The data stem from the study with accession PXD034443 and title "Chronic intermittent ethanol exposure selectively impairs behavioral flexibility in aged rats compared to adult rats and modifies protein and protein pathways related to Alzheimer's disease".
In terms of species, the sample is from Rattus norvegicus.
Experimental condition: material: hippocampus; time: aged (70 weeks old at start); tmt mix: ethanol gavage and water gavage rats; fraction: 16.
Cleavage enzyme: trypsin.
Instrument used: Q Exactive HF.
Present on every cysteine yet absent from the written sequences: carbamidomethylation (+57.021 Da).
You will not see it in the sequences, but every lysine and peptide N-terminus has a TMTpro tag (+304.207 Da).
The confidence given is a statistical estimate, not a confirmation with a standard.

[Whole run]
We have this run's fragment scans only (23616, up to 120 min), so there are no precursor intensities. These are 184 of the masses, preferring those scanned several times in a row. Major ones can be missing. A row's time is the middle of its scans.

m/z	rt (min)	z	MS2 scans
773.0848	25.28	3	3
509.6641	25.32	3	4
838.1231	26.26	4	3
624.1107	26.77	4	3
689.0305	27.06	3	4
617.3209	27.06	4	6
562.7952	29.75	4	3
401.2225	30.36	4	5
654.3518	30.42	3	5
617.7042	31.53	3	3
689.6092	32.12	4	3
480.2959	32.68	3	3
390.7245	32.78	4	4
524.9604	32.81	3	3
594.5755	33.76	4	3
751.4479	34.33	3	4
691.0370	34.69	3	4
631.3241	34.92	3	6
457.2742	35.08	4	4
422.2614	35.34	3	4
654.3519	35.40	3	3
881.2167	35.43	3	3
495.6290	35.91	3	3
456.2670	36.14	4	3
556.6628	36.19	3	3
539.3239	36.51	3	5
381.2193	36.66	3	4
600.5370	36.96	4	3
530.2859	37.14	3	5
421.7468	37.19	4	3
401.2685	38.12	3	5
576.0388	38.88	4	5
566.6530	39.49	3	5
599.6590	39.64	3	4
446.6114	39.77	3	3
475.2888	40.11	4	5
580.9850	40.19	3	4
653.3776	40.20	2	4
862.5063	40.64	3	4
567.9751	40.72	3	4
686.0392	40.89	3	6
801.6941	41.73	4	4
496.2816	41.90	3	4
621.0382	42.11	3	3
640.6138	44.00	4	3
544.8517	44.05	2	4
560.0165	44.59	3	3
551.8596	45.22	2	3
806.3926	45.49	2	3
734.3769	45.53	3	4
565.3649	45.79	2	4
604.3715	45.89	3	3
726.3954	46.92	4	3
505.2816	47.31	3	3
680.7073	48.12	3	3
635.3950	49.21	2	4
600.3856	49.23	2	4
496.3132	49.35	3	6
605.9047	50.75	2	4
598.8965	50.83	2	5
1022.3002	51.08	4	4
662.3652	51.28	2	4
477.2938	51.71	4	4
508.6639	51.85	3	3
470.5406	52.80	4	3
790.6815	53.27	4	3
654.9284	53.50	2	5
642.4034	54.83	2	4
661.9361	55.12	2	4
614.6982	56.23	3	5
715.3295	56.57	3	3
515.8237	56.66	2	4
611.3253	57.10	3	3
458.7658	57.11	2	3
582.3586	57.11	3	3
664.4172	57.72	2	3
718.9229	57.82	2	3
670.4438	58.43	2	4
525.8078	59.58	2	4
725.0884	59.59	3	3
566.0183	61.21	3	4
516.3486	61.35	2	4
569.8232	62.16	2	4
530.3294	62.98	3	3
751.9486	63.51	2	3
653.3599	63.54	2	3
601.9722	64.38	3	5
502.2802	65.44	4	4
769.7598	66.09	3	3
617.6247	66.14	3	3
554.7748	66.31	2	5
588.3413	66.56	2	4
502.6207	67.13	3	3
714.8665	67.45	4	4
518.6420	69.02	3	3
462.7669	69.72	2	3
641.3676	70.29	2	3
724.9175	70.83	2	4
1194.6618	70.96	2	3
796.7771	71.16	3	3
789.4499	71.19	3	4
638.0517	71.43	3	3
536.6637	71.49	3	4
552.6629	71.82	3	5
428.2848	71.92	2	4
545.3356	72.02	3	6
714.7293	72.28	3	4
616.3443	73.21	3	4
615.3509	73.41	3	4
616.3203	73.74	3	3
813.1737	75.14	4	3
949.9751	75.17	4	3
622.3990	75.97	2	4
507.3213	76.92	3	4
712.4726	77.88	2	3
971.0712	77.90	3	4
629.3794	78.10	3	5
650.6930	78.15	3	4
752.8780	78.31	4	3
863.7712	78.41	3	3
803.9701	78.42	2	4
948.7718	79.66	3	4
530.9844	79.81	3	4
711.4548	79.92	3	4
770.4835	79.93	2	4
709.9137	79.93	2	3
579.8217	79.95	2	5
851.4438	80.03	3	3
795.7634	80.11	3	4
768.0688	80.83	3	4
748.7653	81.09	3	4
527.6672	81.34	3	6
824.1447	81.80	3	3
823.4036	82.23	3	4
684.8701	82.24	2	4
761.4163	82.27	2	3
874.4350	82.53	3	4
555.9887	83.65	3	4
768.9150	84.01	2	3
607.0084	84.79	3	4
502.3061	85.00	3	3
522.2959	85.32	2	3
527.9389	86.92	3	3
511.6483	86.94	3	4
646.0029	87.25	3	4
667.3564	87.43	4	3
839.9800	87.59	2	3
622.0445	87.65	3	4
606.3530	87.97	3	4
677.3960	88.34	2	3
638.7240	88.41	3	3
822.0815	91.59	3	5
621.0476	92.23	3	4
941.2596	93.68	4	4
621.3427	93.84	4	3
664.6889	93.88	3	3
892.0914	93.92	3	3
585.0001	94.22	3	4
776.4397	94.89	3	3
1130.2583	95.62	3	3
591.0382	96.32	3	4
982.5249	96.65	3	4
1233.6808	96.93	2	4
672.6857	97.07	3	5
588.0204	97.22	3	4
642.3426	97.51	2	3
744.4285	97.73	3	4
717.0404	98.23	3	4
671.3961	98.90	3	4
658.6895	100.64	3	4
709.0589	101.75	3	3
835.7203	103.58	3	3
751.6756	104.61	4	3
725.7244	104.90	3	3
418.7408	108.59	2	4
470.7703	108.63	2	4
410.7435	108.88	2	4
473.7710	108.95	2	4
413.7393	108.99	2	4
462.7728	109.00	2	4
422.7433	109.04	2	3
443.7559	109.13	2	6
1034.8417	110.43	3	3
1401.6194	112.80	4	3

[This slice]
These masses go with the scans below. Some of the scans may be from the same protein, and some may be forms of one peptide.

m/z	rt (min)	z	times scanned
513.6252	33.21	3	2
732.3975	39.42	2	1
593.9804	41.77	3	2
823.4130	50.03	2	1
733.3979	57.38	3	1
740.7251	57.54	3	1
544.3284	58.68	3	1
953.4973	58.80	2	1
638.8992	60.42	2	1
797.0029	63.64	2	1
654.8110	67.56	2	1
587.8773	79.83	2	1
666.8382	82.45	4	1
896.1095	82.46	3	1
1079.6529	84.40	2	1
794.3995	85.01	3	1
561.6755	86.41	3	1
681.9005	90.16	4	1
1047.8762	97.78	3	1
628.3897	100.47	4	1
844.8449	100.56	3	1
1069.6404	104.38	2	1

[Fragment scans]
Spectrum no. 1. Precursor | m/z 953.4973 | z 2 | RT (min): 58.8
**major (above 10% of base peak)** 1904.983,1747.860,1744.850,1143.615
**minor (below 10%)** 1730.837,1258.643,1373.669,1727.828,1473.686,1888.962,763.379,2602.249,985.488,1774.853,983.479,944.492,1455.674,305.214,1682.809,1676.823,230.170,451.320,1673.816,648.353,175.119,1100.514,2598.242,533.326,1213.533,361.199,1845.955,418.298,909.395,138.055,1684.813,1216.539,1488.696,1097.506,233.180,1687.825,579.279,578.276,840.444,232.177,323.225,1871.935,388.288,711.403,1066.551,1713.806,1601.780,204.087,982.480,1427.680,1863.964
Ranking:
- LDDDFREMEK - secure, 99%
Source protein: Endophilin-A2 (Sh3gl1, O35964)
Identified fragments:
1143.615 → y6
1258.643 → y7
1373.669 → y8
763.379 → b4
944.492 → p-H2O^2+
1455.674 → b9
305.214 → intact tag
451.320 → y1
648.353 → b3
533.326 → b2
418.298 → b1
1488.696 → y9
840.444 → y4
711.403 → y3
1066.551 → b6
1427.680 → a9

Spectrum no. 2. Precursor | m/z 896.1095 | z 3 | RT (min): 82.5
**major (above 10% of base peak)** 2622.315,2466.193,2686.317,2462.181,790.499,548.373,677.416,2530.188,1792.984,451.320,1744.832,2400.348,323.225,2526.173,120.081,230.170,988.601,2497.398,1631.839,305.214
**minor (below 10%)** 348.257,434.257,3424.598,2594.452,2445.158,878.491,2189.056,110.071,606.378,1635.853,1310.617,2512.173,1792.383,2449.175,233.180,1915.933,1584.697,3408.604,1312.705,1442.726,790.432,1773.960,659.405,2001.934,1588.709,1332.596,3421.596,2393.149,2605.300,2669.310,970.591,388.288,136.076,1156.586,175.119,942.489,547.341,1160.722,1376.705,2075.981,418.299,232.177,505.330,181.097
Ranking:
- ELGGESNFGDALLDAGESM(ox)K + a sodium ion in place of a proton (+21.982 Da) (site open) - uncertain, 40%
- none of these - uncertain, 60%
Source protein: Endophilin-A2 (Sh3gl1, O35964), if the peptide is right
Identified fragments:
2686.317 → p
451.320 → y1
1744.832 → b14
120.081 → F immonium
305.214 → intact tag
434.257 → b1
878.491 → y6-CH4SO
2189.056 → y19-CH4SO
790.432 → b5
2001.934 → b17
1332.596 → b10
942.489 → y6
547.341 → b2
2075.981 → y18-CH4SO

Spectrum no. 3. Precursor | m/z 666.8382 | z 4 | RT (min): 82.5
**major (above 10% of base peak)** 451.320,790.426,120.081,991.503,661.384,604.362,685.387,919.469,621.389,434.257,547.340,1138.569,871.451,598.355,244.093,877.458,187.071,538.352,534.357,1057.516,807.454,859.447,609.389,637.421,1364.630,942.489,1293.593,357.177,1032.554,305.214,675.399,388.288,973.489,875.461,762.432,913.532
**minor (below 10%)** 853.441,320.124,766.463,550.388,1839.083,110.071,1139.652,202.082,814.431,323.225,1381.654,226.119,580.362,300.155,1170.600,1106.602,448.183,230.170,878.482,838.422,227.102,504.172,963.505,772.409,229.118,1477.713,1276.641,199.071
Ranking:
- ELGGESNFGDALLDAGESM(ox)K - secure, 99%
Source protein: Endophilin-A2 (Sh3gl1, O35964)
Identified fragments:
451.320 → y1
790.426 → b5
120.081 → F immonium
991.503 → b7
661.384 → b4
604.362 → b3
685.387 → y3
621.389 → y3-CH4SO
434.257 → b1
547.340 → b2
1138.569 → b8
871.451 → y5
598.355 → y2
244.093 → int GGE
877.458 → b6
187.071 → int GE
534.357 → y2-CH4SO
1057.516 → y7
807.454 → y5-CH4SO
859.447 → b6-H2O
1364.630 → b11-NH3
942.489 → y6
1293.593 → b10-NH3
357.177 → int LGGE
305.214 → intact tag
973.489 → b7-H2O
762.432 → a5
853.441 → y5-H2O
320.124 → int FGD
202.082 → int SN
814.431 → y4
1381.654 → b11
300.155 → int DAL
1170.600 → y8
1106.602 → y8-CH4SO
963.505 → a7
772.409 → b5-H2O
229.118 → int LD
1477.713 → b12-NH3
Another precursor seems to contribute: QLEDELQDLASK (3+), giving y2 538.352, y3 609.389, b3 675.399, b5 919.469, b6 1032.554

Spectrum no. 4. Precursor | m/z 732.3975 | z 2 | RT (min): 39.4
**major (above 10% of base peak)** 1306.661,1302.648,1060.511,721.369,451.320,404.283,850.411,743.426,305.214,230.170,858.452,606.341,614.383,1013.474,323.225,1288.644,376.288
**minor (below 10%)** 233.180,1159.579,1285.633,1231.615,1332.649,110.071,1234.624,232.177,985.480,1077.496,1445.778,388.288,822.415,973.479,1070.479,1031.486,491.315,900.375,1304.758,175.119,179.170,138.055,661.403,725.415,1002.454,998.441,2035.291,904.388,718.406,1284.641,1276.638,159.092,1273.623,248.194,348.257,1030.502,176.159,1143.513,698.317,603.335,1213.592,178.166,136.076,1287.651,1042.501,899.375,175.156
Ranking:
- VSDDEYK - secure, 99%
Source protein: Metal transporter (Cnnm3, A0A8I6A1K3)
Identified fragments:
1060.511 → y6
721.369 → b4
451.320 → y1
404.283 → b1
850.411 → b5
743.426 → y3
305.214 → intact tag
858.452 → y4
606.341 → b3
614.383 → y2
1013.474 → b6
376.288 → a1
985.480 → a6
822.415 → a5
973.479 → y5
491.315 → b2
725.415 → y3-H2O
136.076 → Y immonium
1042.501 → y6-H2O

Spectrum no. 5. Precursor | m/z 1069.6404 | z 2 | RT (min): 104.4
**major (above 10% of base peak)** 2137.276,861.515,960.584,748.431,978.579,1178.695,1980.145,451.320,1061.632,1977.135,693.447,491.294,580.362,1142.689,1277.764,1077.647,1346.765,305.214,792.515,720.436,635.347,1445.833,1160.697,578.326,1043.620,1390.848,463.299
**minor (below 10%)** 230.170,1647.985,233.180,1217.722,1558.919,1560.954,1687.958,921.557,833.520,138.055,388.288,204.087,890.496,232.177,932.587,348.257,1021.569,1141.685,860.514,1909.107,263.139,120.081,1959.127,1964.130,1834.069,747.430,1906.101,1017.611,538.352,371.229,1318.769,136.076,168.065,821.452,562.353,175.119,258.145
Ranking:
- WSGLLVTVGEVLEK - secure, 99%
Source protein: Protein PRRC1 (Prrc1, Q3T1I4)
Identified fragments:
861.515 → b5
960.584 → b6
748.431 → b4
978.579 → y6
1178.695 → y8
451.320 → y1
1061.632 → b7
693.447 → y3
491.294 → b1
580.362 → y2
1142.689 → b8-H2O
1277.764 → y9
1077.647 → y7
1346.765 → b10
305.214 → intact tag
792.515 → y4
720.436 → a4
635.347 → b3
1445.833 → b11
1160.697 → b8
578.326 → b2
1043.620 → b7-H2O
1390.848 → y10
463.299 → a1
1647.985 → y13
1217.722 → b9
1558.919 → b12
1560.954 → y12
1687.958 → b13
921.557 → y5
833.520 → a5
932.587 → a6
371.229 → int SGLL
1318.769 → a10
562.353 → y2-H2O
258.145 → int SGL

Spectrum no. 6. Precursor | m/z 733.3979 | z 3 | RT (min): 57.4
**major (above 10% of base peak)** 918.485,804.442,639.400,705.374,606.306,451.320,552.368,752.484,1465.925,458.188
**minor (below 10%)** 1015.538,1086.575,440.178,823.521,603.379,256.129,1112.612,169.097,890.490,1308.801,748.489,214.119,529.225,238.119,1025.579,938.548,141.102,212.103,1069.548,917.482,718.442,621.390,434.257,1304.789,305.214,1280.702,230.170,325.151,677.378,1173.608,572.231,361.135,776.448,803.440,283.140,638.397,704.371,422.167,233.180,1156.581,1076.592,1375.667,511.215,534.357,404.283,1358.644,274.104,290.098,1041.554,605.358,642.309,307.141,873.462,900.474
Ranking:
- EGDVVNPASSDALSTK - secure, 99%
Source protein: WD repeat-containing protein 44 (Wdr44, Q9R037)
Identified fragments:
918.485 → b6
804.442 → b5
639.400 → y3
705.374 → b4
606.306 → b3
451.320 → y1
552.368 → y2
752.484 → y4
458.188 → int PASSD
1015.538 → b7
1086.575 → b8
823.521 → y5
256.129 → int PAS
1112.612 → y8
169.097 → int PA
890.490 → a6
214.119 → int VN
529.225 → int PASSDA
238.119 → int PAS-H2O
1025.579 → y7
938.548 → y6
141.102 → int PA-CO
212.103 → int NP
1069.548 → b8-NH3
621.390 → y3-H2O
434.257 → b1
305.214 → intact tag
1280.702 → y10
677.378 → a4
1173.608 → b9
361.135 → int ASSD
776.448 → a5
283.140 → int NPA
1156.581 → b9-NH3
1375.667 → b11
534.357 → y2-H2O
1358.644 → b11-NH3
274.104 → int SDA
290.098 → int SSD
900.474 → b6-H2O

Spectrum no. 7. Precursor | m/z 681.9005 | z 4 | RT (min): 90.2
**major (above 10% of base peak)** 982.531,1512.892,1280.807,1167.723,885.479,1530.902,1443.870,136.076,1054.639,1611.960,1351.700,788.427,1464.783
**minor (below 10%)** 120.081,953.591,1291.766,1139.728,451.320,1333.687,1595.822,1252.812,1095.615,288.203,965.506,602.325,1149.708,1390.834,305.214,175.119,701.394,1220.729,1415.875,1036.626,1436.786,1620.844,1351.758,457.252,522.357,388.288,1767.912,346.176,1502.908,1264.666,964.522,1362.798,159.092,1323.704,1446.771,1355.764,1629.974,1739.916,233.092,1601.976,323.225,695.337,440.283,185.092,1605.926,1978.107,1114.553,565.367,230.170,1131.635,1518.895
Ranking:
- KTDTLLYSVLPPSVANELR - secure, 99%
Source protein: Guanylate cyclase soluble subunit beta-1 (Gucy1b1, P20595)
Identified fragments:
982.531 → y9
1512.892 → b8-H2O
1280.807 → b6
1167.723 → b5
885.479 → y8
1530.902 → b8
1443.870 → b7
136.076 → Y immonium
1054.639 → b4
1611.960 → b9-H2O
788.427 → y7
953.591 → b3
1139.728 → a5
1252.812 → a6
1095.615 → y10
288.203 → y2
965.506 → y9-NH3
602.325 → y5
1149.708 → b5-H2O
305.214 → intact tag
175.119 → y1
701.394 → y6
1415.875 → a7
1036.626 → b4-H2O
1502.908 → a8
964.522 → y9-H2O
1362.798 → p^2+
1629.974 → b9
1601.976 → a9
185.092 → int PS

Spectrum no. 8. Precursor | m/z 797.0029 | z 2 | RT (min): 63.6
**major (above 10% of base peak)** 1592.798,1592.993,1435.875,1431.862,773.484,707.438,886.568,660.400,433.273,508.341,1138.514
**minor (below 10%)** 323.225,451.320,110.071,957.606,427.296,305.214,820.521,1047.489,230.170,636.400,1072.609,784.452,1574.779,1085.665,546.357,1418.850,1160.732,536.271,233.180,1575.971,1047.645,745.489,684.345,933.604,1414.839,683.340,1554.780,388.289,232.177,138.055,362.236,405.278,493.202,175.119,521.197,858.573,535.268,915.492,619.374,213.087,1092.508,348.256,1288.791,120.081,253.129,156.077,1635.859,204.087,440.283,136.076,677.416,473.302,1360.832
Ranking:
- QLNLIAQGK - secure, 99%
Source protein: DNA topoisomerase (Top3b, D4A9Z2)
Identified fragments:
1592.993 → p
773.484 → b4
707.438 → y4
886.568 → b5
660.400 → b3
433.273 → b1
508.341 → y2
451.320 → y1
957.606 → b6
305.214 → intact tag
820.521 → y5
636.400 → y3
1085.665 → b7
546.357 → b2
1160.732 → y8
1047.645 → y7
745.489 → a4
933.604 → y6
405.278 → a1
858.573 → a5
619.374 → y3-NH3

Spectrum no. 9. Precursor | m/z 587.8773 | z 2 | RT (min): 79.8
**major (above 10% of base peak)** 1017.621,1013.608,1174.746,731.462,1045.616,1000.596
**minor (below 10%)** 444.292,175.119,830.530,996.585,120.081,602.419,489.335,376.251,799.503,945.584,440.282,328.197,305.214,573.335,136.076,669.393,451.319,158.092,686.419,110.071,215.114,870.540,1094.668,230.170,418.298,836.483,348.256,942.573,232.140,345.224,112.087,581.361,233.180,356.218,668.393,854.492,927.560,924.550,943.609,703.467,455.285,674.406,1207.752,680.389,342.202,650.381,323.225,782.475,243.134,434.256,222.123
Ranking:
- ALLEVLGR - secure, 99%
Source protein: Hydroxyacylglutathione hydrolase, mitochondrial (Hagh, O35952)
Identified fragments:
1174.746 → p
731.462 → b4
444.292 → y4
175.119 → y1
830.530 → b5
602.419 → b3
489.335 → b2
376.251 → b1
799.503 → y7
328.197 → y3-NH3
305.214 → intact tag
573.335 → y5
669.393 → y6-NH3
158.092 → y1-NH3
686.419 → y6
215.114 → y2-NH3
348.256 → a1
232.140 → y2
345.224 → y3
112.087 → R-NH3 immonium
356.218 → int LLE
943.609 → b6
703.467 → a4
455.285 → int LLEV
342.202 → int LEV
782.475 → y7-NH3

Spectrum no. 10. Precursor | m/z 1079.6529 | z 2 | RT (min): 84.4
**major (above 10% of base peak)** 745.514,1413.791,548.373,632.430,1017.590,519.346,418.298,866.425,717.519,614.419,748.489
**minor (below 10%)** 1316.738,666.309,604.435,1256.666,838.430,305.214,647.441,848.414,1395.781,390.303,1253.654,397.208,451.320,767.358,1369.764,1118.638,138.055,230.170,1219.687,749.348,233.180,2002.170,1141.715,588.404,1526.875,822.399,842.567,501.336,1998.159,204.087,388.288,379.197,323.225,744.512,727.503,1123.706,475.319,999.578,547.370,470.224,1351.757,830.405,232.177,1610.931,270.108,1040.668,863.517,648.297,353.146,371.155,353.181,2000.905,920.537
Ranking:
- LTLLPPTTPGDTVPK - secure, 99%
Source protein: Mannosyl-oligosaccharide glucosidase (Mogs, O88941)
Identified fragments:
745.514 → b4
1413.791 → y11
548.373 → y2
632.430 → b3
1017.590 → y7
519.346 → b2
418.298 → b1
717.519 → a4
614.419 → b3-H2O
748.489 → y4
1316.738 → y10
604.435 → a3
305.214 → intact tag
647.441 → y3
1395.781 → y11-H2O
390.303 → a1
397.208 → int PPTT
451.320 → y1
1118.638 → y8
1219.687 → y9
1141.715 → b8
1526.875 → y12
842.567 → b5
501.336 → b2-H2O
727.503 → b4-H2O
1123.706 → b8-H2O
999.578 → y7-H2O
470.224 → int PGDTV
1610.931 → b13
270.108 → int PGD
1040.668 → b7
863.517 → y5
371.155 → int TPGD
920.537 → y6

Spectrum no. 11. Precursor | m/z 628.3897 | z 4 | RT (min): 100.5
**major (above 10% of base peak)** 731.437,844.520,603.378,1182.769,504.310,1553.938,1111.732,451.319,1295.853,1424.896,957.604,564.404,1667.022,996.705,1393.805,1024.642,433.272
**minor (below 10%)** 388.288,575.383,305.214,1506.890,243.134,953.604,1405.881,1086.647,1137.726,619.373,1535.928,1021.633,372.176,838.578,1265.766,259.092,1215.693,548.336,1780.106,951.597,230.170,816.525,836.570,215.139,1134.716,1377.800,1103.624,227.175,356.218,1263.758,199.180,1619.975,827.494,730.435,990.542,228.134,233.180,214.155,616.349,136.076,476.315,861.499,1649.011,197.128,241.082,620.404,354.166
Ranking:
- QAVQILEELADKLK - secure, 99%
Source protein: Endophilin-A2 (Sh3gl1, O35964)
Identified fragments:
731.437 → b4
844.520 → b5
603.378 → b3
1182.769 → y5
504.310 → b2
1553.938 → y8
1111.732 → y4
451.319 → y1
1295.853 → y6
1424.896 → y7
957.604 → b6
564.404 → y2
1667.022 → y9
996.705 → y3
433.272 → b1
575.383 → a3
305.214 → intact tag
243.134 → int LE
1086.647 → b7
619.373 → int ADK
1535.928 → y8-H2O
372.176 → int LEE
259.092 → int EE
1215.693 → b8
548.336 → int DK
1780.106 → y10
816.525 → a5
215.139 → int LE-CO
227.175 → int IL
356.218 → int ILE
199.180 → int IL-CO
827.494 → b5-NH3
228.134 → int VQ
476.315 → a2
1649.011 → y9-H2O
241.082 → int EE-H2O
354.166 → int LEE-H2O

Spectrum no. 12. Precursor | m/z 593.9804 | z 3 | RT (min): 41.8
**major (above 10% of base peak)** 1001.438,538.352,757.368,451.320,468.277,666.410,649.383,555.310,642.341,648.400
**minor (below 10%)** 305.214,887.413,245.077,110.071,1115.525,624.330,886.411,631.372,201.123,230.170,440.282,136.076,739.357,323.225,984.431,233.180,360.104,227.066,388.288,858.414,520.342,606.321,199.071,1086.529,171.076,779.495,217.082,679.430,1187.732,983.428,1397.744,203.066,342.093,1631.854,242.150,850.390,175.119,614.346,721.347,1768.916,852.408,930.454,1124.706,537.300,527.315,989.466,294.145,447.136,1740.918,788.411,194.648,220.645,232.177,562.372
Ranking:
- YSSDEDLQSK - secure, 99%
Source protein: Allograft inflammatory factor 1 (Aif1, P55009)
Identified fragments:
1001.438 → b6
538.352 → y2
757.368 → b4
451.320 → y1
468.277 → b1
666.410 → y3
649.383 → y3-NH3
555.310 → b2
642.341 → b3
648.400 → y3-H2O
305.214 → intact tag
245.077 → int DE
624.330 → b3-H2O
886.411 → b5
440.282 → a1
136.076 → Y immonium
739.357 → b4-H2O
360.104 → int DED
227.066 → int DE-H2O
858.414 → a5
520.342 → y2-H2O
779.495 → y4
217.082 → int DE-CO
983.428 → b6-H2O
203.066 → int SD
342.093 → int DED-H2O
242.150 → int LQ
614.346 → a3
537.300 → b2-H2O
527.315 → a2
447.136 → int SDED

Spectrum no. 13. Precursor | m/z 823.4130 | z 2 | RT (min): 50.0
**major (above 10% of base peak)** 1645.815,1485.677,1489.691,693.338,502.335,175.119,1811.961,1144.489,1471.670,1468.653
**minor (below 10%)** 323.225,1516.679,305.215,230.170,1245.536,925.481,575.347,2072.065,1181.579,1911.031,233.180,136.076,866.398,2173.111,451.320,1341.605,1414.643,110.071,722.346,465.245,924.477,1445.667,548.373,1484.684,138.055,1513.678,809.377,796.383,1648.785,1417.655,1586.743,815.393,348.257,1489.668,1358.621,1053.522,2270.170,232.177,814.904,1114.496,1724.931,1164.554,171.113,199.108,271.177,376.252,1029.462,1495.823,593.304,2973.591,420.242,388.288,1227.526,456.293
Ranking:
- CQESGYDTILR - secure, 99%
Source protein: Guanylate cyclase soluble subunit beta-1 (Gucy1b1, P20595)
Identified fragments:
1645.815 → p
502.335 → y4
175.119 → y1
1144.489 → b7
305.215 → intact tag
1245.536 → b8
1181.579 → y10
136.076 → Y immonium
866.398 → b5
1341.605 → b9-NH3
722.346 → b3
465.245 → b1
924.477 → y8
809.377 → b4
1358.621 → b9
1053.522 → y9
814.904 → p-NH3^2+
1164.554 → y10-NH3
271.177 → y2-NH3
1029.462 → b6
593.304 → b2
1227.526 → b8-H2O

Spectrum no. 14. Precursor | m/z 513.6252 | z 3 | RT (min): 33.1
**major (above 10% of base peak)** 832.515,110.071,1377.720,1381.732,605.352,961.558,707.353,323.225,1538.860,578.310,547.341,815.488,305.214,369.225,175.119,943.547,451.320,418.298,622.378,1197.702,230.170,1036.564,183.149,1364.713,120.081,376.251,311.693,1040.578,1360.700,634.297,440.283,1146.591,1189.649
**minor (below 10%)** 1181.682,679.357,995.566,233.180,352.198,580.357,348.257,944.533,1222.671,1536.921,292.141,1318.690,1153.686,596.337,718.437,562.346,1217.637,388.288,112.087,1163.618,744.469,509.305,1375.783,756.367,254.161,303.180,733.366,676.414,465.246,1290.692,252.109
Ranking:
- ASDEPLPRPPR - secure, 99%
Source protein: SHC-transforming protein 3 (Shc3, O70143)
Identified fragments:
832.515 → y7
605.352 → y5-NH3
961.558 → y8
707.353 → b4
1538.860 → p
578.310 → b3
815.488 → y7-NH3
305.214 → intact tag
369.225 → y3
175.119 → y1
943.547 → y8-H2O
622.378 → y5
376.251 → b1
311.693 → y5^2+
1146.591 → y10-NH3
679.357 → a4
352.198 → y3-NH3
348.257 → a1
944.533 → y8-NH3
718.437 → y6-NH3
112.087 → R-NH3 immonium
1163.618 → y10
254.161 → y2-H2O
303.180 → y5-NH3^2+

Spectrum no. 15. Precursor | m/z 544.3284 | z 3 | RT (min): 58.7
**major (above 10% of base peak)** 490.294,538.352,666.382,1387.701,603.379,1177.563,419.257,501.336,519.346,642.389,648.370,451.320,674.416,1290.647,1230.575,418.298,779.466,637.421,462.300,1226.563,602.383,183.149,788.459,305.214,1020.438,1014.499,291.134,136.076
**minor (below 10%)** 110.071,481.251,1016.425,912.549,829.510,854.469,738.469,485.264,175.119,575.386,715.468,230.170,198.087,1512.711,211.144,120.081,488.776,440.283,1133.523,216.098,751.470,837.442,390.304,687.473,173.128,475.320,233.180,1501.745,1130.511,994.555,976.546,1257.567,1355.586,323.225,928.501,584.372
Ranking:
- LTM(ox)LNTVSK - secure, 99%
Source protein: Endophilin-A2 (Sh3gl1, O35964)
Identified fragments:
538.352 → y2
666.382 → b3
501.336 → b2-H2O
519.346 → b2
648.370 → b3-H2O
451.320 → y1
418.298 → b1
779.466 → b4
637.421 → y3
602.383 → b3-CH4SO
305.214 → intact tag
829.510 → b5-CH4SO
738.469 → y4
715.468 → b4-CH4SO
751.470 → a4
390.304 → a1
994.555 → b6
976.546 → b6-H2O

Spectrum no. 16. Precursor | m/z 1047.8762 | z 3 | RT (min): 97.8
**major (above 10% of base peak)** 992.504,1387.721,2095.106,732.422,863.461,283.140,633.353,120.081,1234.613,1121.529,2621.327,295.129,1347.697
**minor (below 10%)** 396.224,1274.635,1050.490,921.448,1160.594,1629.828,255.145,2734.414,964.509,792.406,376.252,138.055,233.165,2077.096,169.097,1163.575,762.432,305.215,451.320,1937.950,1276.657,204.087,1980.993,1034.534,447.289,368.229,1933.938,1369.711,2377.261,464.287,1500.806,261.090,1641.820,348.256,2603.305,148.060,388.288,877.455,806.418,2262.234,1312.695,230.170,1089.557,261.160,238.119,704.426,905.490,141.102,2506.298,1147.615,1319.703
Ranking:
- AAGEVMEPANLLAEEKDEDLLFE - secure, 99%
Source protein: V-type proton ATPase subunit D (Atp6v1d, A0A8I6A161)
Identified fragments:
992.504 → b7
1387.721 → b11
732.422 → b5
863.461 → b6
283.140 → int PAN
633.353 → b4
120.081 → F immonium
2621.327 → b19
295.129 → y2
396.224 → int PANL
1274.635 → b10
1160.594 → b9
2734.414 → b20
964.509 → a7
792.406 → int KDED
376.252 → b1
233.165 → int LF-CO
169.097 → int PA
762.432 → int AEEK
305.215 → intact tag
447.289 → b2
1369.711 → b11-H2O
2377.261 → b17
1500.806 → b12
261.090 → int ME
1641.820 → y11
348.256 → a1
2603.305 → b19-H2O
148.060 → y1
806.418 → int EEKD
2262.234 → b16
1312.695 → y8
1089.557 → b8
261.160 → int LF
704.426 → a5
141.102 → int PA-CO
2506.298 → b18

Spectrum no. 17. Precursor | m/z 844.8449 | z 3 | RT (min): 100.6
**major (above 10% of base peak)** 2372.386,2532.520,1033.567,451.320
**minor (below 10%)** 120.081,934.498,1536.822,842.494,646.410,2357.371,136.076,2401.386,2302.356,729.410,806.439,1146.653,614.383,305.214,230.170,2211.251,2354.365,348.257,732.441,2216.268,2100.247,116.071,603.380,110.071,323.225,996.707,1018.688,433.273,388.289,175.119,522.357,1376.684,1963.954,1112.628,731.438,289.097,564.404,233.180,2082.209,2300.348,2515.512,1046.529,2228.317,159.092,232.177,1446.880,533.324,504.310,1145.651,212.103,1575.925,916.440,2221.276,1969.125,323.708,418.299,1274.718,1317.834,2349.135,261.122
Ranking:
- QAVQILEELADKLK plus a sodium ion in place of a proton (+21.982 Da), site not determined - uncertain, 40%
- none of these - uncertain, 60%
Source protein: Endophilin-A2 (Sh3gl1, O35964), if the peptide is right
Identified fragments:
2532.520 → p
451.320 → y1
1536.822 → b11
305.214 → intact tag
2100.247 → y13
603.380 → b3
996.707 → y3
433.273 → b1
731.438 → b4
564.404 → y2
2082.209 → b13
1446.880 → y7
504.310 → b2
1575.925 → y8
1969.125 → b12
1317.834 → y6

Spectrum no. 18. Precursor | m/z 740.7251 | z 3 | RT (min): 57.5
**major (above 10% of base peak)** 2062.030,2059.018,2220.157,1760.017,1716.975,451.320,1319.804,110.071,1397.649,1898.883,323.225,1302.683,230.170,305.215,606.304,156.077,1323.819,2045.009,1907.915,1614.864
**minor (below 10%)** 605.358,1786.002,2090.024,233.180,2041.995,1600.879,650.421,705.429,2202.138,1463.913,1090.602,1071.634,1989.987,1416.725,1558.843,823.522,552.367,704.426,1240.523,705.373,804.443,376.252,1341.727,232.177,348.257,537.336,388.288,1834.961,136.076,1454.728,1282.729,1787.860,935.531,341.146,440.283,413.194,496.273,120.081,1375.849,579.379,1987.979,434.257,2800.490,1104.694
Ranking:
- EGDVVNPASSDALSTK with a sodium ion in place of a proton (+21.982 Da) (unlocalised) - uncertain, 40%
- none of these - uncertain, 60%
Source protein: WD repeat-containing protein 44 (Wdr44, Q9R037), if the peptide is right
Identified fragments:
2220.157 → p
451.320 → y1
1397.649 → b11
1302.683 → y10
305.215 → intact tag
606.304 → b3
1614.864 → y13
1416.725 → y11
823.522 → y5
552.367 → y2
705.373 → b4
804.443 → b5
434.257 → b1

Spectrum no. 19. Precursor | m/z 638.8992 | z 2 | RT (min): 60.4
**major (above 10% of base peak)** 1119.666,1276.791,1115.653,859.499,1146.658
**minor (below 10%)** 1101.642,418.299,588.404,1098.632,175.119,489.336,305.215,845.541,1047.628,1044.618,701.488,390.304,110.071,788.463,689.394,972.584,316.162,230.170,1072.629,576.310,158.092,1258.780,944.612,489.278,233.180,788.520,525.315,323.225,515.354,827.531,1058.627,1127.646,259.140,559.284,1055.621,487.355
Ranking:
- IAVISGVGTR - secure, 99%
Source protein: Elongator complex protein 3 (Elp3, D4ACM1)
Identified fragments:
1276.791 → p
859.499 → y9
418.299 → b1
588.404 → b3
175.119 → y1
489.336 → b2
305.215 → intact tag
845.541 → b6
701.488 → b4
390.304 → a1
788.463 → y8
689.394 → y7
316.162 → y3-NH3
576.310 → y6
158.092 → y1-NH3
944.612 → b7
489.278 → y5
788.520 → b5
827.531 → b6-H2O
259.140 → y2-NH3
559.284 → y6-NH3

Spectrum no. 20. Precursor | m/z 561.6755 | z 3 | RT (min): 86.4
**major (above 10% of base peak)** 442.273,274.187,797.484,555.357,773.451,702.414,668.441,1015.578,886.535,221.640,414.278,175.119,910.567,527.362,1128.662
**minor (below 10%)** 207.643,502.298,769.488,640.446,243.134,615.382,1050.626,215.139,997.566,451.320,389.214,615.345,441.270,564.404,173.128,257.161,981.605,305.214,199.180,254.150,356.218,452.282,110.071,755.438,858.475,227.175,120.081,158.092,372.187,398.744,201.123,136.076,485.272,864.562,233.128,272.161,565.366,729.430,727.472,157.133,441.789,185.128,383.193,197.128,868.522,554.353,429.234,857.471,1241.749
Ranking:
- HILELASILDVR - secure, 99%
Source protein: Protein SCAI (Scai, A0A8I6GB80)
Identified fragments:
442.273 → b1
274.187 → y2
797.484 → b4
555.357 → b2
773.451 → y7
702.414 → y6
668.441 → b3
1015.578 → y9
886.535 → y8
221.640 → b1^2+
414.278 → a1
175.119 → y1
910.567 → b5
527.362 → a2
1128.662 → y10
502.298 → y4
769.488 → a4
640.446 → a3
243.134 → int LE
615.382 → y5
1050.626 → b7-H2O
215.139 → int LE-CO
997.566 → y9-H2O
389.214 → y3
441.270 → int ILDV
173.128 → int SI-CO
257.161 → y2-NH3
981.605 → b6
305.214 → intact tag
199.180 → int IL-CO
254.150 → int LAS-H2O
356.218 → int ILE
110.071 → H immonium
755.438 → y7-H2O
227.175 → int IL
158.092 → y1-NH3
372.187 → y3-NH3
201.123 → int SI
485.272 → y4-NH3
272.161 → int LAS
157.133 → int LA-CO
185.128 → int LA
868.522 → y8-H2O
429.234 → int SILD
1241.749 → y11

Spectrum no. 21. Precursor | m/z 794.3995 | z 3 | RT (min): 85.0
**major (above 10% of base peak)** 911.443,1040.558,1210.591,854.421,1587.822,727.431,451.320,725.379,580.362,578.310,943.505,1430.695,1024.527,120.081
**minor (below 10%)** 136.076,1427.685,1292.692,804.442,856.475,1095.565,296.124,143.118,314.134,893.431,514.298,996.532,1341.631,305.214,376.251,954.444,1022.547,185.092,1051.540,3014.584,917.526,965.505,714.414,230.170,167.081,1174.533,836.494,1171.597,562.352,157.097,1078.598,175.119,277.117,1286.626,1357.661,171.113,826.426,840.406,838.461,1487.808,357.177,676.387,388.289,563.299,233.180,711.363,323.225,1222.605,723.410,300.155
Ranking:
- ASDFEGIADMPSEFEK - secure, 99%
Source protein: 5'-3' exoribonuclease (Xrn2, A6K799)
Identified fragments:
911.443 → b6
1040.558 → y6
1210.591 → b9
854.421 → b5
727.431 → y3
451.320 → y1
725.379 → b4
580.362 → y2
578.310 → b3
943.505 → y5
1024.527 → b7
120.081 → F immonium
856.475 → y4
1095.565 → b8
296.124 → int PSE-H2O
143.118 → int GI-CO
314.134 → int PSE
893.431 → b6-H2O
996.532 → a7
1341.631 → b10
305.214 → intact tag
376.251 → b1
1022.547 → y6-H2O
185.092 → int PS
167.081 → int PS-H2O
1171.597 → y7
562.352 → y2-H2O
157.097 → int PS-CO
277.117 → int FE
1286.626 → y8
1357.661 → y9
171.113 → int GI
826.426 → a5
838.461 → y4-H2O
357.177 → int GIAD
300.155 → int EGI

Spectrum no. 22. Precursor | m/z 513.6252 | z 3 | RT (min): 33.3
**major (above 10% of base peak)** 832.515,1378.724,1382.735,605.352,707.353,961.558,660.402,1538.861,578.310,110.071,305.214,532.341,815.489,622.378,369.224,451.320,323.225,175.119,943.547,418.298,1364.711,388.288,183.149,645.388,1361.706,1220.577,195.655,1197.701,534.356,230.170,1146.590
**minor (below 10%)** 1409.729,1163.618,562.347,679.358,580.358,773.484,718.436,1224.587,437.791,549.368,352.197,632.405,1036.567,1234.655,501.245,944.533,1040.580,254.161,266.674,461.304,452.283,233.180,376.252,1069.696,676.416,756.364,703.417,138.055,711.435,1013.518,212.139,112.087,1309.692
Same precursor as scan 14 and at about the same time. The peaks in common include that scan's b3, b4, y1, y3, y5, y7, y8 and y10.
Ranking:
- ASDEPLPRPPR - secure, 99%
Source protein: SHC-transforming protein 3 (Shc3, O70143)
Identified fragments:
832.515 → y7
605.352 → y5-NH3
707.353 → b4
961.558 → y8
1538.861 → p
578.310 → b3
305.214 → intact tag
815.489 → y7-NH3
622.378 → y5
369.224 → y3
175.119 → y1
943.547 → y8-H2O
1146.590 → y10-NH3
1163.618 → y10
679.358 → a4
718.436 → y6-NH3
352.197 → y3-NH3
944.533 → y8-NH3
254.161 → y2-H2O
376.252 → b1
112.087 → R-NH3 immonium

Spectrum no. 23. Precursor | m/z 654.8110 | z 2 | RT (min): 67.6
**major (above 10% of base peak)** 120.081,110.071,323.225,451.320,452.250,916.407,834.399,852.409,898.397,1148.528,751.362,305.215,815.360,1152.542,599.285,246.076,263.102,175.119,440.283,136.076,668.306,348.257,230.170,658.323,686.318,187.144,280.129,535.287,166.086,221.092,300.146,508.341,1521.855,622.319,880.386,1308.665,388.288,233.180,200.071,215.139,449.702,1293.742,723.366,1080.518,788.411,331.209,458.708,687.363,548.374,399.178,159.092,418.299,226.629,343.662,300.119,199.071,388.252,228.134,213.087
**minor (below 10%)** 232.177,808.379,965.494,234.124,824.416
Ranking:
- M(ox)M(ox)SETLNF - secure, 99%
Source protein: Carboxypeptidase E (Cpe, P15087)
Identified fragments:
120.081 → F immonium
452.250 → b1
916.407 → b5
852.409 → b5-CH4SO
898.397 → b5-H2O
751.362 → b4-CH4SO
305.215 → intact tag
815.360 → b4
599.285 → b2
263.102 → y2-NH3
668.306 → b3-H2O
658.323 → a3
686.318 → b3
280.129 → y2
535.287 → b2-CH4SO
166.086 → y1
622.319 → b3-CH4SO
965.494 → b6-CH4SO

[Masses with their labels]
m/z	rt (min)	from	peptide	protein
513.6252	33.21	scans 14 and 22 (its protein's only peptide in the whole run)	ASDEPLPRPPR	Shc3 (rests on one peptide)
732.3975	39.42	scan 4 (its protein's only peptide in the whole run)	VSDDEYK	Cnnm3 (rests on one peptide)
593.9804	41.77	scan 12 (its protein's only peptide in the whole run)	YSSDEDLQSK	Aif1 (rests on one peptide)
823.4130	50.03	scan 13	CQESGYDTILR	Gucy1b1
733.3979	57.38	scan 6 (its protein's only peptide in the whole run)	EGDVVNPASSDALSTK	Wdr44 (rests on one peptide)
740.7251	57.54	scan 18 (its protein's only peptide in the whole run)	EGDVVNPASSDALSTK with a sodium ion in place of a proton (+21.982 Da) (unlocalised) (only a guess)	Wdr44, if the peptide is right (rests on one peptide)
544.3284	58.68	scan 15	LTM(ox)LNTVSK	Sh3gl1
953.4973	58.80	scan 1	LDDDFREMEK	Sh3gl1
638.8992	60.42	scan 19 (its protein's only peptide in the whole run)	IAVISGVGTR	Elp3 (rests on one peptide)
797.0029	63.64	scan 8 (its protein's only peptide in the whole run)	QLNLIAQGK	Top3b (rests on one peptide)
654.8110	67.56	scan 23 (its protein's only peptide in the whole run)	M(ox)M(ox)SETLNF	Cpe (rests on one peptide)
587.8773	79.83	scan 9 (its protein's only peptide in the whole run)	ALLEVLGR	Hagh (rests on one peptide)
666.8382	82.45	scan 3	ELGGESNFGDALLDAGESM(ox)K	Sh3gl1
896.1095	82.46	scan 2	ELGGESNFGDALLDAGESM(ox)K plus a sodium ion in place of a proton (+21.982 Da), site not determined (only a guess)	Sh3gl1, if the peptide is right
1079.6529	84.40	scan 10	LTLLPPTTPGDTVPK	Mogs
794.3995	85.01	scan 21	ASDFEGIADMPSEFEK	Xrn2
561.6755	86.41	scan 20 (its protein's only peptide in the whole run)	HILELASILDVR	Scai (rests on one peptide)
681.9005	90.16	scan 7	KTDTLLYSVLPPSVANELR	Gucy1b1
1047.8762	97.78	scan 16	AAGEVMEPANLLAEEKDEDLLFE	Atp6v1d
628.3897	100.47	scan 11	QAVQILEELADKLK	Sh3gl1
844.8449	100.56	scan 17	QAVQILEELADKLK plus a sodium ion in place of a proton (+21.982 Da), site not determined (only a guess)	Sh3gl1, if the peptide is right
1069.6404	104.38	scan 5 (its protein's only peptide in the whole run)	WSGLLVTVGEVLEK	Prrc1 (rests on one peptide)

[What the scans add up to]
- Scans 1, 3, 11 and 15: 4 peptides of Endophilin-A2 (Sh3gl1, O35964). These scans cover residues 29-38, 68-76, 103-122 and 228-241 of its 368 residues. Scans 2 and 17 may belong here too.
- Scans 7 and 13: 2 peptides of Guanylate cyclase soluble subunit beta-1 (Gucy1b1, P20595). These scans cover residues 78-88 and 389-407 of its 619 residues.